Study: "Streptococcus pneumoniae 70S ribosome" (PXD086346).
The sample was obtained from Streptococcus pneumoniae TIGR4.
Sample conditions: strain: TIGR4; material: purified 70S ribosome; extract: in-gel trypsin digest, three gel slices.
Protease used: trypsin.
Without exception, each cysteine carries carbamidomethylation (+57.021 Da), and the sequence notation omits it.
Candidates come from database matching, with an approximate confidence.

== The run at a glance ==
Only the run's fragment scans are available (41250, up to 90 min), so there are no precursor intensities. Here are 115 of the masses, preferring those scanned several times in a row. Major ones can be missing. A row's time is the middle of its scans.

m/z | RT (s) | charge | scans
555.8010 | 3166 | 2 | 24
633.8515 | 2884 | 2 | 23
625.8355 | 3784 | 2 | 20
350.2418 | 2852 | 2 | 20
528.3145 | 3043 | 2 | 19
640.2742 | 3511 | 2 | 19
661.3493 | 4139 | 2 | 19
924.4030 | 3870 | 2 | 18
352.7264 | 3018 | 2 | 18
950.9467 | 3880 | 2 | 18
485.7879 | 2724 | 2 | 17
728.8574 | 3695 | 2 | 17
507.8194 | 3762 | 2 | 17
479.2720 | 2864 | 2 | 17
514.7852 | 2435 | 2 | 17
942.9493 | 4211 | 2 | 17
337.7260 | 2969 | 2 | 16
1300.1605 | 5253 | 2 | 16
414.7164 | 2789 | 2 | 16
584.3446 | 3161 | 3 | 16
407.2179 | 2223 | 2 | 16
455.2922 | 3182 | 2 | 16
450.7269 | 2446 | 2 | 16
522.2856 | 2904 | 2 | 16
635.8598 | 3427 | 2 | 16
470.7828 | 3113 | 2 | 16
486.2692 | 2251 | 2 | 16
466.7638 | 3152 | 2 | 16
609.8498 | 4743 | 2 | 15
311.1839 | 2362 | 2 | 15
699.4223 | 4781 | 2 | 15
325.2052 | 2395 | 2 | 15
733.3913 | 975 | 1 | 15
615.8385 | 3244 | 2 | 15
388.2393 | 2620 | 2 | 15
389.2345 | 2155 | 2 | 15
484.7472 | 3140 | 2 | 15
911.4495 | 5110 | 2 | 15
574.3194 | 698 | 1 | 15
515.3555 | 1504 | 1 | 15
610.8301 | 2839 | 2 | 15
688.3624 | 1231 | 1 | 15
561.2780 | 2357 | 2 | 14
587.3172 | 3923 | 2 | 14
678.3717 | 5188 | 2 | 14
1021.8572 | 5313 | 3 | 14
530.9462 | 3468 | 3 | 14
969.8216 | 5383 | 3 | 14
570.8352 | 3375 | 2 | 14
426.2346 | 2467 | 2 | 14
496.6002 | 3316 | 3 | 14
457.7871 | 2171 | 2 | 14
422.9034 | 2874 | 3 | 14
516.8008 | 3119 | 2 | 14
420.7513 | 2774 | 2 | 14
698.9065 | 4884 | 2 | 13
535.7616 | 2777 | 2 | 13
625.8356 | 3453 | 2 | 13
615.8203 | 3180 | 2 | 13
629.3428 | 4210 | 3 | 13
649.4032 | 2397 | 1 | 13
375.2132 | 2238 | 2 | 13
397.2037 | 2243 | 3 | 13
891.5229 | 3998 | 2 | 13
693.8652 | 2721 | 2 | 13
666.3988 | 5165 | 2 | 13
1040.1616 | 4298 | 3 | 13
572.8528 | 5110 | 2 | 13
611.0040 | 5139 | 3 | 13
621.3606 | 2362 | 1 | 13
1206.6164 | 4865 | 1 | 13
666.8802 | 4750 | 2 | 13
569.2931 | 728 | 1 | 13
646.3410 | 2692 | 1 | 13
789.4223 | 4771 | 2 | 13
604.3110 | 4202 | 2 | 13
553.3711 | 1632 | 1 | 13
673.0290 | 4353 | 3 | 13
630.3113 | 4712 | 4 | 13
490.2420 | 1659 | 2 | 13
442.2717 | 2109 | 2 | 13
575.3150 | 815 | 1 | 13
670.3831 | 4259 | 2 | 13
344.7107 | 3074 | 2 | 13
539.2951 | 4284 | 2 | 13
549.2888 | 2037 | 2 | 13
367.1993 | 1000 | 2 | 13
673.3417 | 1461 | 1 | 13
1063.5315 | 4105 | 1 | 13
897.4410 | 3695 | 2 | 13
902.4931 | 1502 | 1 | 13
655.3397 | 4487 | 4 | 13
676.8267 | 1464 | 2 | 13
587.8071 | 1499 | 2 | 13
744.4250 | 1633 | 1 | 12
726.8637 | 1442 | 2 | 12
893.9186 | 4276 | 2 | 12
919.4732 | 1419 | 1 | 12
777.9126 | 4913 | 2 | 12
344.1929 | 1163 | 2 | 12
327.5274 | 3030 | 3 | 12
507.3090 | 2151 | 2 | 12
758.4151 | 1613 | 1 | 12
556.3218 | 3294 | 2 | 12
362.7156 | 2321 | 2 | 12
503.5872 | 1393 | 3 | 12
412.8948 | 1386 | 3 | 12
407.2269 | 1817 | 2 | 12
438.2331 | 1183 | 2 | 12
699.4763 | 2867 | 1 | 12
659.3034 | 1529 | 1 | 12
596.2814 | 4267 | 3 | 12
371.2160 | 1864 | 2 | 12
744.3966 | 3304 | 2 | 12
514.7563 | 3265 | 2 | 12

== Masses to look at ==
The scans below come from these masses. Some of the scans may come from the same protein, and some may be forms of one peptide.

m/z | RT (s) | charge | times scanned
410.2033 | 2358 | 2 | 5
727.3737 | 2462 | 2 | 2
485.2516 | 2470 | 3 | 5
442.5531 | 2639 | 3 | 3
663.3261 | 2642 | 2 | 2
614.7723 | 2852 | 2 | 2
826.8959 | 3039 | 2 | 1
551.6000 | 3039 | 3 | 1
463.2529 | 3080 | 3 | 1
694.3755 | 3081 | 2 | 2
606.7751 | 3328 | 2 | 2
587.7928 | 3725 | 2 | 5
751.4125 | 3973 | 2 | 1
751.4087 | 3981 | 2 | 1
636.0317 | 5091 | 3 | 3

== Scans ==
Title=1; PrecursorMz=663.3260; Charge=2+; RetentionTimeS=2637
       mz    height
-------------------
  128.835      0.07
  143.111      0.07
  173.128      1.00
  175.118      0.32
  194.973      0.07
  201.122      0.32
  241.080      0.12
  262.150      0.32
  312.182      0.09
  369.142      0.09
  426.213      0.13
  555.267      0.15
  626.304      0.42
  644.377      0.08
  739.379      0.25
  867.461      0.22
Assignments: 175.118 -> y1 +R; 312.182 -> y2 +H; 426.213 -> y3 +N; 555.267 -> y4 +E; 626.304 -> y5 +A; 739.379 -> y6 +L; 201.122 -> b2 +SI; 173.128 -> a2
Candidates, best first:
1) SIEEQLAENHR, 99%
From: GTP diphosphokinase (relA, A0A0H2UR16)

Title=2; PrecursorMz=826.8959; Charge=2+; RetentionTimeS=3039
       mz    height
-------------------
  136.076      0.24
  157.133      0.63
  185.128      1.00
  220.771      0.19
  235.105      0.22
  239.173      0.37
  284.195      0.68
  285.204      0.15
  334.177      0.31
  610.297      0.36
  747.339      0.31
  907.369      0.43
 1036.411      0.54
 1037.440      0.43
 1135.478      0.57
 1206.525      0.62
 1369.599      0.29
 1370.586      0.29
Assignments: 610.297 -> y5; 747.339 -> y6 +H; 907.369 -> y7 +C; 1036.411 -> y8 +E; 1135.478 -> y9 +V; 1206.525 -> y10 +A; 1369.599 -> y11 +Y; 185.128 -> b2 +AL; 284.195 -> b3 +V; 157.133 -> a2; 235.105 -> int. YA; 334.177 -> int. VYA; 136.076 -> immonium Y
Candidates, best first:
1) ALVYAVECHSGQYR, 99%
From: GTP diphosphokinase (relA, A0A0H2UR16)

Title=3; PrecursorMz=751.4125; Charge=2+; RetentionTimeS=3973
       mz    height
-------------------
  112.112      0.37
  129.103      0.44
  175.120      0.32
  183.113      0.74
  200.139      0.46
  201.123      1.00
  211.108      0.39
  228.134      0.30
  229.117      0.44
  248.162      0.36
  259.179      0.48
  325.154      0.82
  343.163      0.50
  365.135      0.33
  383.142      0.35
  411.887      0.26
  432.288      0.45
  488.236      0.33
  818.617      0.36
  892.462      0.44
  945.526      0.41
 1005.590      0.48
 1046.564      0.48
Assignments: 248.162 -> y2 +TK; 432.288 -> y4 +AL; 945.526 -> y9; 1046.564 -> y10 +T; 229.117 -> b2 +EV; 343.163 -> b3 +N; 129.103 -> y1-18; 211.108 -> b2-18; 325.154 -> b3-18; 201.123 -> a2; 200.139 -> int. NL-28; 228.134 -> int. NL
Candidates, best first:
1) EVNLTGEEVVALTK, 90%
From: GTP diphosphokinase (relA, A0A0H2UR16)

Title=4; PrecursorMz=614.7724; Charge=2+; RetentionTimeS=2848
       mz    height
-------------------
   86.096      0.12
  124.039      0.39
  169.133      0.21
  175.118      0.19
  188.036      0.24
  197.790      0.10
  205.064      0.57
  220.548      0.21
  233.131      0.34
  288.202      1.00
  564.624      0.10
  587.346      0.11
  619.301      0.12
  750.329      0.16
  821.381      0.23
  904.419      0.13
Assignments: 175.118 -> y1 +R; 288.202 -> y2 +I; 619.301 -> y5 +SED; 821.381 -> y7 +AM; 904.419 -> y8-64; 233.131 -> a2; 86.096 -> immonium L/I
Candidates, best first:
1) M[+15.9949]LM[+15.9949]AMSEDIR, 85%
2) something else, 15%
From: GTP diphosphokinase (relA, A0A0H2UR16)

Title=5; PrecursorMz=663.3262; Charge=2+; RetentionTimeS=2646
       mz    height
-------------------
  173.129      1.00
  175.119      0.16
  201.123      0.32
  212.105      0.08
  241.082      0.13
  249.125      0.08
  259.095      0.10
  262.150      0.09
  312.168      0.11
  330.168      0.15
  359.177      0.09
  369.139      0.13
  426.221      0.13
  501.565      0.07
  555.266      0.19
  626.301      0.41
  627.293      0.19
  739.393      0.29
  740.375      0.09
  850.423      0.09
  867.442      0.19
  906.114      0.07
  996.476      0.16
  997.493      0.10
Same precursor as scan 1 and at about the same time. The peaks in common include scan 1's b2, y1, y3, y4, y5 and y6.
Assignments: 175.119 -> y1 +R; 426.221 -> y3 +NH; 555.266 -> y4 +E; 626.301 -> y5 +A; 739.393 -> y6 +L; 867.442 -> y7 +Q; 996.476 -> y8 +E; 201.123 -> b2 +SI; 330.168 -> b3 +E; 850.423 -> y7-17; 173.129 -> a2
Candidates, best first:
1) SIEEQLAENHR, 99%
From: GTP diphosphokinase (relA, A0A0H2UR16)

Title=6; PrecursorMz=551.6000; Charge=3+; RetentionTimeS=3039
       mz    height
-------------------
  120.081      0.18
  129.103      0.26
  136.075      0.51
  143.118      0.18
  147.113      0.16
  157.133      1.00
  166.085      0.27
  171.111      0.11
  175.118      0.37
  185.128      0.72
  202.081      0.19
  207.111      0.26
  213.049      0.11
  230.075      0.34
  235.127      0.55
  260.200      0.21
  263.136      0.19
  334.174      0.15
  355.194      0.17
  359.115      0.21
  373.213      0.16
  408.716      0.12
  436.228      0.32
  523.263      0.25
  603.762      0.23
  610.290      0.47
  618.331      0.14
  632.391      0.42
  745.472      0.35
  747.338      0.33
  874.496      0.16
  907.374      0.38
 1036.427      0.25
Same neutral mass as scan 2, in a different charge state and at about the same time. Recurring here: that scan's b2, y5, y6, y7 and y8.
Assignments: 175.118 -> y1 +R; 523.263 -> y4 +GQY; 610.290 -> y5 +S; 747.338 -> y6 +H; 907.374 -> y7 +C; 1036.427 -> y8 +E; 603.762 -> y10(2+) +AV; 185.128 -> b2 +AL; 157.133 -> a2; 143.118 -> int. AV-28; 171.111 -> int. AV; 263.136 -> int. VY; 334.174 -> int. VYA; 136.075 -> immonium Y
Candidates, best first:
1) ALVYAVECHSGQYR, 99%
From: GTP diphosphokinase (relA, A0A0H2UR16)

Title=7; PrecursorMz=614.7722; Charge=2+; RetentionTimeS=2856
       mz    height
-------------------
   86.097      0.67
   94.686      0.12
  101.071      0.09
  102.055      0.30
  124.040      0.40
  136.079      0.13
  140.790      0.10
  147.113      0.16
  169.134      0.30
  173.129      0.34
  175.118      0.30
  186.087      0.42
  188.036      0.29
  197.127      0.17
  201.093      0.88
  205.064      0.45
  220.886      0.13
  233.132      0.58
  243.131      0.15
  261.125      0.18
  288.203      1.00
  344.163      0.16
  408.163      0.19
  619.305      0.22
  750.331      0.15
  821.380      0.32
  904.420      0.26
Same precursor as scan 4 and at about the same time. The peaks in common include scan 4's y1, y2, y5 and y7.
Assignments: 175.118 -> y1 +R; 288.203 -> y2 +I; 619.305 -> y5 +SED; 750.331 -> y6 +M; 821.380 -> y7 +A; 261.125 -> b2 +M[+15.9949]L; 408.163 -> b3 +M[+15.9949]; 904.420 -> y8-64; 197.127 -> b2-64; 344.163 -> b3-64; 233.132 -> a2; 86.097 -> immonium L/I; 102.055 -> immonium E
Candidates, best first:
1) M[+15.9949]LM[+15.9949]AMSEDIR, 99%
From: GTP diphosphokinase (relA, A0A0H2UR16)

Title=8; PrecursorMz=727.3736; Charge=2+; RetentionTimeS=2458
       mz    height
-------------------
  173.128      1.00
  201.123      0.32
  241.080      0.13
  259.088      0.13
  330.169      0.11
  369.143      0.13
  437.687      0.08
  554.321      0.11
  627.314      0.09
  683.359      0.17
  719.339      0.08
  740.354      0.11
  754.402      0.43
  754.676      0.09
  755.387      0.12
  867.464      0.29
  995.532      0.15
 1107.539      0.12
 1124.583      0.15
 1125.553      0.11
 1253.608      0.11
Against scan 5, this peptide measures about 128.09 Da heavier. The peaks in common include that scan's b2 and b3. Shifted by that mass: that scan's y3 to 554.321 (y4 here), y4 to 683.359 (y5 here), y5 to 754.402 (y6 here), y7 to 995.532 (y8 here), y8 to 1124.583 (y9 here).
Assignments: 554.321 -> y4; 683.359 -> y5 +E; 754.402 -> y6 +A; 867.464 -> y7 +L; 995.532 -> y8 +Q; 1124.583 -> y9 +E; 1253.608 -> y10 +E; 627.314 -> y10(2+); 201.123 -> b2 +SI; 330.169 -> b3 +E; 1107.539 -> y9-17; 173.128 -> a2
Candidates, best first:
1) SIEEQLAENHRK, 99%
From: GTP diphosphokinase (relA, A0A0H2UR16)

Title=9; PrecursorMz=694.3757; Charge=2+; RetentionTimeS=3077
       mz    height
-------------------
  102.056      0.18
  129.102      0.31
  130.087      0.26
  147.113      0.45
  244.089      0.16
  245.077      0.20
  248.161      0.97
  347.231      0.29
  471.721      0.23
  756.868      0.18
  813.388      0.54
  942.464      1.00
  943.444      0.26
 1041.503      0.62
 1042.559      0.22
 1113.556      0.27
Assignments: 147.113 -> y1 +K; 248.161 -> y2 +T; 347.231 -> y3 +V; 942.464 -> b8; 471.721 -> b8(2+); 1041.503 -> b9 +V; 129.102 -> y1-18; 130.087 -> y1-17; 102.056 -> a1; 245.077 -> int. DE
Candidates, best first:
1) EREALVDEVVTK, 90%
From: GTP diphosphokinase (relA, A0A0H2UR16)

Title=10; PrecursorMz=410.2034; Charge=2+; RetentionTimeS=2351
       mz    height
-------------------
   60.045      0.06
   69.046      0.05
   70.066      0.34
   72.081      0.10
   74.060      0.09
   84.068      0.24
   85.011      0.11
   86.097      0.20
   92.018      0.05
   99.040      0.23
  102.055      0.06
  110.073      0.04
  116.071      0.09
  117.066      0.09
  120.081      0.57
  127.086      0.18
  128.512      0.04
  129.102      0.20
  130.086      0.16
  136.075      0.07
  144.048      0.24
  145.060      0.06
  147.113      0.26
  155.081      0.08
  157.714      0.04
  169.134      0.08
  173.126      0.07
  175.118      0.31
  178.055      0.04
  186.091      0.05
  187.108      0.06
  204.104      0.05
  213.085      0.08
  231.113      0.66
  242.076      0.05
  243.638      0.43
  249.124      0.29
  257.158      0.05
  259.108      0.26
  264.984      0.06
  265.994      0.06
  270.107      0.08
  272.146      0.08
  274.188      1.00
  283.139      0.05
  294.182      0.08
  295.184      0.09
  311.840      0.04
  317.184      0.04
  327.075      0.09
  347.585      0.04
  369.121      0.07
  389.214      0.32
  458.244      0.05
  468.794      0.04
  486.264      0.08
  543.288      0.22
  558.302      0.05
Assignments: 175.118 -> y1 +R; 274.188 -> y2 +V; 389.214 -> y3 +D; 486.264 -> y4 +P; 243.638 -> y4(2+); 543.288 -> y5 +G; 272.146 -> y5(2+); 257.158 -> y2-17; 259.108 -> b2-18; 102.055 -> a1; 249.124 -> a2; 127.086 -> int. GP-28; 155.081 -> int. GP; 213.085 -> int. PD; 270.107 -> int. GPD; 70.066 -> immonium P; 72.081 -> immonium V; 120.081 -> immonium F
Candidates, best first:
1) EFGPDVR, 98%
From: GTP diphosphokinase (relA, A0A0H2UR16)

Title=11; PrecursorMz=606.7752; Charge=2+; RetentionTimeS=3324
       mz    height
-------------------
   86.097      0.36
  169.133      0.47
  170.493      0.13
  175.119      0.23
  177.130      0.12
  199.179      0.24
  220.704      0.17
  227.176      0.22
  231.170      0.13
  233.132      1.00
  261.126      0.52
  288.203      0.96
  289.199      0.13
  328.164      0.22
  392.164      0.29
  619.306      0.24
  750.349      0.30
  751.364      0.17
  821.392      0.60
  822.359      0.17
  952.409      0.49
Relative to scan 7, the neutral mass is about 15.99 Da lighter. Shared peaks include scan 7's b2, y1, y2, y5 and y7. Shifted by that mass: that scan's b3 to 392.164.
Assignments: 175.119 -> y1 +R; 288.203 -> y2 +I; 619.306 -> y5 +SED; 750.349 -> y6 +M; 821.392 -> y7 +A; 952.409 -> y8 +M; 261.126 -> b2 +M[+15.9949]L; 392.164 -> b3 +M; 233.132 -> a2; 86.097 -> immonium L/I
Candidates, best first:
1) M[+15.9949]LMAMSEDIR, 99%
From: GTP diphosphokinase (relA, A0A0H2UR16)

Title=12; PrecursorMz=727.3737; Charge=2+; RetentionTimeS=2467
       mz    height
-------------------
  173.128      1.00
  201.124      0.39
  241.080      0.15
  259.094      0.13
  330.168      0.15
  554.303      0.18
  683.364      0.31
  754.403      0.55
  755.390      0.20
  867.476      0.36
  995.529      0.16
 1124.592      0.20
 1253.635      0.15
Same precursor as scan 8 and at about the same time. Shared peaks include that scan's b2, b3, y5, y6, y7, y8, y9 and y10.
Assignments: 683.364 -> y5; 754.403 -> y6 +A; 867.476 -> y7 +L; 995.529 -> y8 +Q; 1124.592 -> y9 +E; 1253.635 -> y10 +E; 201.124 -> b2 +SI; 330.168 -> b3 +E; 173.128 -> a2; 259.094 -> int. EE
Candidates, best first:
1) SIEEQLAENHRK, 99%
From: GTP diphosphokinase (relA, A0A0H2UR16)

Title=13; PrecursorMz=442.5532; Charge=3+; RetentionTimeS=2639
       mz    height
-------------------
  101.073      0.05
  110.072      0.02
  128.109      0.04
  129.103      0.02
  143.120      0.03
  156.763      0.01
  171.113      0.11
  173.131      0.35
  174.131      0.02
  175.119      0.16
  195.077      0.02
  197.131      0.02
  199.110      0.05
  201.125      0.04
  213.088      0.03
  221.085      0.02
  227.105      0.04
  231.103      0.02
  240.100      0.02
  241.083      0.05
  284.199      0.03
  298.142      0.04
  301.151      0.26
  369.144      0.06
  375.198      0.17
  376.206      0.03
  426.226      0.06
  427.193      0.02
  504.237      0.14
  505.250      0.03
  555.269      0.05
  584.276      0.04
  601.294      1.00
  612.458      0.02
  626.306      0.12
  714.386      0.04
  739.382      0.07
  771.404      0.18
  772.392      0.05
The same neutral mass as scan 5, at another charge and at about the same time. Shared peaks include scan 5's b2, y1, y3, y4 and y5.
Assignments: 175.119 -> y1 +R; 426.226 -> y3 +NH; 555.269 -> y4 +E; 626.306 -> y5 +A; 201.125 -> b2 +SI; 173.131 -> a2; 101.073 -> immonium Q; 110.072 -> immonium H
Candidates, best first:
1) SIEEQLAENHR, 99%
From: GTP diphosphokinase (relA, A0A0H2UR16)

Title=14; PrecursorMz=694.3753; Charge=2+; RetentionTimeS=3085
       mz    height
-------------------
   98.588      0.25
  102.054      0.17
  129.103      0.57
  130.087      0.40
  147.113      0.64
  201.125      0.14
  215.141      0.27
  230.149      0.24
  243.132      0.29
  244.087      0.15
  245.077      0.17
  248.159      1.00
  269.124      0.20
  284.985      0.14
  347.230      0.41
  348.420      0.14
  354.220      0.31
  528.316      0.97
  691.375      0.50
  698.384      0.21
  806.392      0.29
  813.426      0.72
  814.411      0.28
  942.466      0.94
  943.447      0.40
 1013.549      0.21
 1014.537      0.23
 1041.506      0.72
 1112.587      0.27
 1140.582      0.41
The same precursor as scan 9 and at about the same time. The peaks in common include that scan's b8, b9, y1, y2 and y3.
Assignments: 147.113 -> y1 +K; 248.159 -> y2 +T; 347.230 -> y3 +V; 698.384 -> b6; 813.426 -> b7 +D; 942.466 -> b8 +E; 1041.506 -> b9 +V; 1140.582 -> b10 +V; 129.103 -> y1-18; 130.087 -> y1-17; 230.149 -> y2-18; 269.124 -> b2-17; 102.054 -> a1; 201.125 -> int. VT; 245.077 -> int. DE
Candidates, best first:
1) EREALVDEVVTK, 99%
From: GTP diphosphokinase (relA, A0A0H2UR16)

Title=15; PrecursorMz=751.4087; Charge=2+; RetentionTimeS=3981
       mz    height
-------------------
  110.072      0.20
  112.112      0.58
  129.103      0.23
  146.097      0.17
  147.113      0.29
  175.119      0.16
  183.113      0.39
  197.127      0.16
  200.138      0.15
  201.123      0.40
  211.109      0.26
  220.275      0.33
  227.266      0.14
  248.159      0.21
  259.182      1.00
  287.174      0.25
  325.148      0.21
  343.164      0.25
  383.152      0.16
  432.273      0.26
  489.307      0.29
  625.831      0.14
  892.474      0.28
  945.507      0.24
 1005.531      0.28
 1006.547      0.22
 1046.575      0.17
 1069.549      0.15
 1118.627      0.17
Same precursor as scan 3 and at about the same time. Recurring here: that scan's b3, y2, y9 and y10.
Assignments: 147.113 -> y1 +K; 248.159 -> y2 +T; 432.273 -> y4 +AL; 945.507 -> y9; 1046.575 -> y10 +T; 343.164 -> b3 +EVN; 129.103 -> y1-18; 211.109 -> b2-18; 325.148 -> b3-18; 201.123 -> a2
Candidates, best first:
1) EVNLTGEEVVALTK, 90%
From: GTP diphosphokinase (relA, A0A0H2UR16)

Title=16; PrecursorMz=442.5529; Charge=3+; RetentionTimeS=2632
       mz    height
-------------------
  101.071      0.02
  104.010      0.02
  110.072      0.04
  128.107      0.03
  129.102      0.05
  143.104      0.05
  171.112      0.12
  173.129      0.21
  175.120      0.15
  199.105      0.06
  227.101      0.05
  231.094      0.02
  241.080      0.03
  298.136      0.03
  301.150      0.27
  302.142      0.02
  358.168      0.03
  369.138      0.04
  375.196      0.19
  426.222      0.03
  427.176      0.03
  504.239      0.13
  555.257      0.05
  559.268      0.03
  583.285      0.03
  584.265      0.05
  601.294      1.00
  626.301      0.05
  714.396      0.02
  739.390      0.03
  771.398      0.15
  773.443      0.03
The same neutral mass as scan 1, in a different charge state and at about the same time. The peaks in common include that scan's y1, y3, y4, y5 and y6.
Assignments: 175.120 -> y1 +R; 426.222 -> y3 +NH; 555.257 -> y4 +E; 626.301 -> y5 +A; 739.390 -> y6 +L; 771.398 -> b7; 173.129 -> a2; 101.071 -> immonium Q; 110.072 -> immonium H
Candidates, best first:
1) SIEEQLAENHR, 99%
From: GTP diphosphokinase (relA, A0A0H2UR16)

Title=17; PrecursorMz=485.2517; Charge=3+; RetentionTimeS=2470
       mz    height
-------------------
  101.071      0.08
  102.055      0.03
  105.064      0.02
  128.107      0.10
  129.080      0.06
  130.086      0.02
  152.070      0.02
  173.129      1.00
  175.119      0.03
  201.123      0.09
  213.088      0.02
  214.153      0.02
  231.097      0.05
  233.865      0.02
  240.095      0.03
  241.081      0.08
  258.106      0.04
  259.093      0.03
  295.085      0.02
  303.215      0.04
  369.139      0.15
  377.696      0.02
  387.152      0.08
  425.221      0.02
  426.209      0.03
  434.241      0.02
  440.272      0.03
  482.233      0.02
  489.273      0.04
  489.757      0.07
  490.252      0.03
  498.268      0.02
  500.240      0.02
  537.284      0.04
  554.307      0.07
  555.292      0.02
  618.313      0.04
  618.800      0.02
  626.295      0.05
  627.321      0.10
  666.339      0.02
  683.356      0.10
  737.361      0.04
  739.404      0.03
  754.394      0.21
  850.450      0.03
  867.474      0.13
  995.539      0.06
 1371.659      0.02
The same neutral mass as scan 12, at another charge and at about the same time. Recurring here: scan 12's b2, y5, y6, y7 and y8.
Assignments: 303.215 -> y2 +RK; 440.272 -> y3 +H; 554.307 -> y4 +N; 683.356 -> y5 +E; 754.394 -> y6 +A; 377.696 -> y6(2+); 867.474 -> y7 +L; 434.241 -> y7(2+); 995.539 -> y8 +Q; 498.268 -> y8(2+); 627.321 -> y10(2+) +EE; 201.123 -> b2 +SI; 130.086 -> y1-17; 537.284 -> y4-17; 666.339 -> y5-17; 737.361 -> y6-17; 850.450 -> y7-17; 489.273 -> y8-18(2+); 489.757 -> y8-17(2+); 618.313 -> y10-18(2+); 618.800 -> y10-17(2+); 173.129 -> a2; 231.097 -> int. EE-28; 240.095 -> int. EQ-18; 241.081 -> int. EE-18; 258.106 -> int. EQ; 259.093 -> int. EE; 369.139 -> int. EEQ-18; 387.152 -> int. EEQ; 101.071 -> immonium Q; 102.055 -> immonium E
Candidates, best first:
1) SIEEQLAENHRK, 99%
From: GTP diphosphokinase (relA, A0A0H2UR16)

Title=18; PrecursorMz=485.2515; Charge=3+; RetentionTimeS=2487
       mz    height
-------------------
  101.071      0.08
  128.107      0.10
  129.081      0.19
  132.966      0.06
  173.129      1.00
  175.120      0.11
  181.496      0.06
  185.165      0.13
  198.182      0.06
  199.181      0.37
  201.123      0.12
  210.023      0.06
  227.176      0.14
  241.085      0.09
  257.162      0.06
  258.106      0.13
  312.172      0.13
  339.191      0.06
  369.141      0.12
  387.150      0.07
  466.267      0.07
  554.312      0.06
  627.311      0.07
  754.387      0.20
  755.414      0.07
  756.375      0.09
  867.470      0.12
The same neutral mass as scan 8, at another charge and at about the same time. The peaks in common include scan 8's b2, y4, y6, y7 and y10(2+).
Assignments: 554.312 -> y4; 754.387 -> y6 +AE; 867.470 -> y7 +L; 627.311 -> y10(2+) +EEQ; 201.123 -> b2 +SI; 173.129 -> a2; 258.106 -> int. EQ; 387.150 -> int. EEQ; 101.071 -> immonium Q
Candidates, best first:
1) SIEEQLAENHRK, 90%
From: GTP diphosphokinase (relA, A0A0H2UR16)

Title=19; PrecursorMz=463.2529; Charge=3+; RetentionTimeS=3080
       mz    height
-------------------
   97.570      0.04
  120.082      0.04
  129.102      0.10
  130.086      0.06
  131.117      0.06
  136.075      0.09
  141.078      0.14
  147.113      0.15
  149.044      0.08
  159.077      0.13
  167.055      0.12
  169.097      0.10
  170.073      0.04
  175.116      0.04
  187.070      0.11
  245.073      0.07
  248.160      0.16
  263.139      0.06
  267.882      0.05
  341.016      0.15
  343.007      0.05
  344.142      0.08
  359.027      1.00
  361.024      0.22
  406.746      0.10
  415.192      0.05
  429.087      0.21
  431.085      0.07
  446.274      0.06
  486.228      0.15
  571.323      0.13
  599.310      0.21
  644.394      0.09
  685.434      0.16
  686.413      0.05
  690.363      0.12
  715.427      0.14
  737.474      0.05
Assignments: 147.113 -> y1 +K; 248.160 -> y2 +T; 690.363 -> y6; 415.192 -> b3 +ERE; 486.228 -> b4 +A; 599.310 -> b5 +L; 129.102 -> y1-18; 130.086 -> y1-17
Candidates, best first:
1) EREALVDEVVTK, 99%
From: GTP diphosphokinase (relA, A0A0H2UR16)

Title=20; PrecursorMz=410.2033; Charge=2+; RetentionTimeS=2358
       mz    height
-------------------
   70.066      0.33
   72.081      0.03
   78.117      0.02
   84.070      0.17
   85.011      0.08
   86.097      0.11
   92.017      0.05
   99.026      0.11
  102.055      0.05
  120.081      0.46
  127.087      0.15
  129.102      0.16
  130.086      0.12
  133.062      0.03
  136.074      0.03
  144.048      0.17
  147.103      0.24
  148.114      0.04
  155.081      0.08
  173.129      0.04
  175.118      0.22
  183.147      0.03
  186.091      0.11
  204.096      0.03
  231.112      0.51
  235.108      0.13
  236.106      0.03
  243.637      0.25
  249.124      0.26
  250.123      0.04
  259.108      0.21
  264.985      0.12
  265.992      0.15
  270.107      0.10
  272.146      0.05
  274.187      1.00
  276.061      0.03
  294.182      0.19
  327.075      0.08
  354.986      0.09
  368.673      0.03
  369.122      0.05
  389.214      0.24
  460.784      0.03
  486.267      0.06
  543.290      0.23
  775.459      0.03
Same precursor as scan 10 and at about the same time. Recurring here: that scan's y1, y2, y3, y4, y4(2+), y5 and y5(2+).
Assignments: 175.118 -> y1 +R; 274.187 -> y2 +V; 389.214 -> y3 +D; 486.267 -> y4 +P; 243.637 -> y4(2+); 543.290 -> y5 +G; 272.146 -> y5(2+); 259.108 -> b2-18; 102.055 -> a1; 249.124 -> a2; 127.087 -> int. GP-28; 155.081 -> int. GP; 270.107 -> int. GPD; 70.066 -> immonium P; 72.081 -> immonium V; 120.081 -> immonium F
Candidates, best first:
1) EFGPDVR, 99%
From: GTP diphosphokinase (relA, A0A0H2UR16)

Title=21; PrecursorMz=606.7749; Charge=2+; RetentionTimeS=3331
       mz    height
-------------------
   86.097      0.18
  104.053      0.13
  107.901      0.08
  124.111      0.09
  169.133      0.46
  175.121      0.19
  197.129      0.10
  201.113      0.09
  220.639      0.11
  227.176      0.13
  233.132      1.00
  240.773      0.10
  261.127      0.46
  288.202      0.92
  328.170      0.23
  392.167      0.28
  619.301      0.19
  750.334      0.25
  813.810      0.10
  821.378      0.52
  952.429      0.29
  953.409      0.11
Same precursor as scan 11 and at about the same time. Recurring here: scan 11's b2, b3, y1, y2, y5, y6, y7 and y8.
Assignments: 175.121 -> y1 +R; 288.202 -> y2 +I; 619.301 -> y5 +SED; 750.334 -> y6 +M; 821.378 -> y7 +A; 952.429 -> y8 +M; 261.127 -> b2 +M[+15.9949]L; 392.167 -> b3 +M; 197.129 -> b2-64; 328.170 -> b3-64; 233.132 -> a2; 86.097 -> immonium L/I; 104.053 -> immonium M
Candidates, best first:
1) M[+15.9949]LMAMSEDIR, 99%
From: GTP diphosphokinase (relA, A0A0H2UR16)

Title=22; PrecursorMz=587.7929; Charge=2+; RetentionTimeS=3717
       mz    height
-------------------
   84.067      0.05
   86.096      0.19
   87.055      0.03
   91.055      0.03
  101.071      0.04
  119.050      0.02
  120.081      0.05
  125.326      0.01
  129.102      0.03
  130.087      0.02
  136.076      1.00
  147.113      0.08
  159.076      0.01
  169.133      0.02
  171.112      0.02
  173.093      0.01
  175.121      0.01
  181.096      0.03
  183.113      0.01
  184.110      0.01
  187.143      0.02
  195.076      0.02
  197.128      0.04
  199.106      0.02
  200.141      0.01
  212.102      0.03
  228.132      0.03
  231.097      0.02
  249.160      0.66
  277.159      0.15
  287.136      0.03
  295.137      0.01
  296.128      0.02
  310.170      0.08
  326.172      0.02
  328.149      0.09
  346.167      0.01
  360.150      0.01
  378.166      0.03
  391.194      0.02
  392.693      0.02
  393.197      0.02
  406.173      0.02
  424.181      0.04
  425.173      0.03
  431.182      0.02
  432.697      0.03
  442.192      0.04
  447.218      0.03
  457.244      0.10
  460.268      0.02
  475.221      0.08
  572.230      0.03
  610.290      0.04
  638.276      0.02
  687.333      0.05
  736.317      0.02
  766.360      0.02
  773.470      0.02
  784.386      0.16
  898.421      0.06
Assignments: 147.113 -> y1 +K; 310.170 -> y2 +Y; 457.244 -> y3 +F; 687.333 -> y5 +TE; 784.386 -> y6 +P; 392.693 -> y6(2+); 898.421 -> y7 +N; 277.159 -> b2 +YL; 391.194 -> b3 +N; 129.102 -> y1-18; 130.087 -> y1-17; 249.160 -> a2; 171.112 -> int. PT-28; 181.096 -> int. PT-18; 199.106 -> int. PT; 200.141 -> int. LN-28; 212.102 -> int. NP; 228.132 -> int. LN; 231.097 -> int. TE; 328.149 -> int. PTE; 378.166 -> int. TEF; 442.192 -> int. NPTE; 475.221 -> int. PTEF; 638.276 -> int. PTEFY; 86.096 -> immonium L/I; 87.055 -> immonium N; 120.081 -> immonium F; 136.076 -> immonium Y
Candidates, best first:
1) YLNPTEFYK, 99%
From: GTP diphosphokinase (relA, A0A0H2UR16)

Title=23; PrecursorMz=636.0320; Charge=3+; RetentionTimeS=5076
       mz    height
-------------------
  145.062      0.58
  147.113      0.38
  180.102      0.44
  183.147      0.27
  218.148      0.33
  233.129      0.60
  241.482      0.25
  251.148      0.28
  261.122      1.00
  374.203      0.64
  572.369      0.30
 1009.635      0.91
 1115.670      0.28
Assignments: 147.113 -> y1 +K; 218.148 -> y2 +A; 572.369 -> y6; 1009.635 -> y10; 145.062 -> b2 +SG; 233.129 -> int. PY-28; 251.148 -> int. IH; 261.122 -> int. PY; 374.203 -> int. PYI
Candidates, best first:
1) SGEPYIIHPIQVAGILAK, 90%
From: GTP diphosphokinase (relA, A0A0H2UR16)

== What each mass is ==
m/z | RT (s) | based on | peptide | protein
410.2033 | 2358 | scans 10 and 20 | EFGPDVR | relA
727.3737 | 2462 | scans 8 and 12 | SIEEQLAENHRK | relA
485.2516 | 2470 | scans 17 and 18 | SIEEQLAENHRK | relA
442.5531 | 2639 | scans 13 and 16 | SIEEQLAENHR | relA
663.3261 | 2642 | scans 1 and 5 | SIEEQLAENHR | relA
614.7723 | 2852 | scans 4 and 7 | M[+15.9949]LM[+15.9949]AMSEDIR | relA
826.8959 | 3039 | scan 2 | ALVYAVECHSGQYR | relA
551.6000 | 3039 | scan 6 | ALVYAVECHSGQYR | relA
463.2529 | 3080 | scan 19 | EREALVDEVVTK | relA
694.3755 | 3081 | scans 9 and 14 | EREALVDEVVTK | relA
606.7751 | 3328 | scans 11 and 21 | M[+15.9949]LMAMSEDIR | relA
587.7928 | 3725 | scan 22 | YLNPTEFYK | relA
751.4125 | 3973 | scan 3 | EVNLTGEEVVALTK | relA
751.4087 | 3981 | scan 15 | EVNLTGEEVVALTK | relA
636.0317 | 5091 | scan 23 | SGEPYIIHPIQVAGILAK | relA

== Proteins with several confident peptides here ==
- Scans 1, 2, 3, 4, 5, 6, 7, 8, 9, 10, 11, 12, 13, 14, 15, 16, 17, 18, 19, 20, 21, 22 and 23: 9 peptides of GTP diphosphokinase (relA, A0A0H2UR16). These scans cover residues 4-17, 31-44, 46-63, 93-99, 115-136, 194-202 and 213-224 of its 740 residues.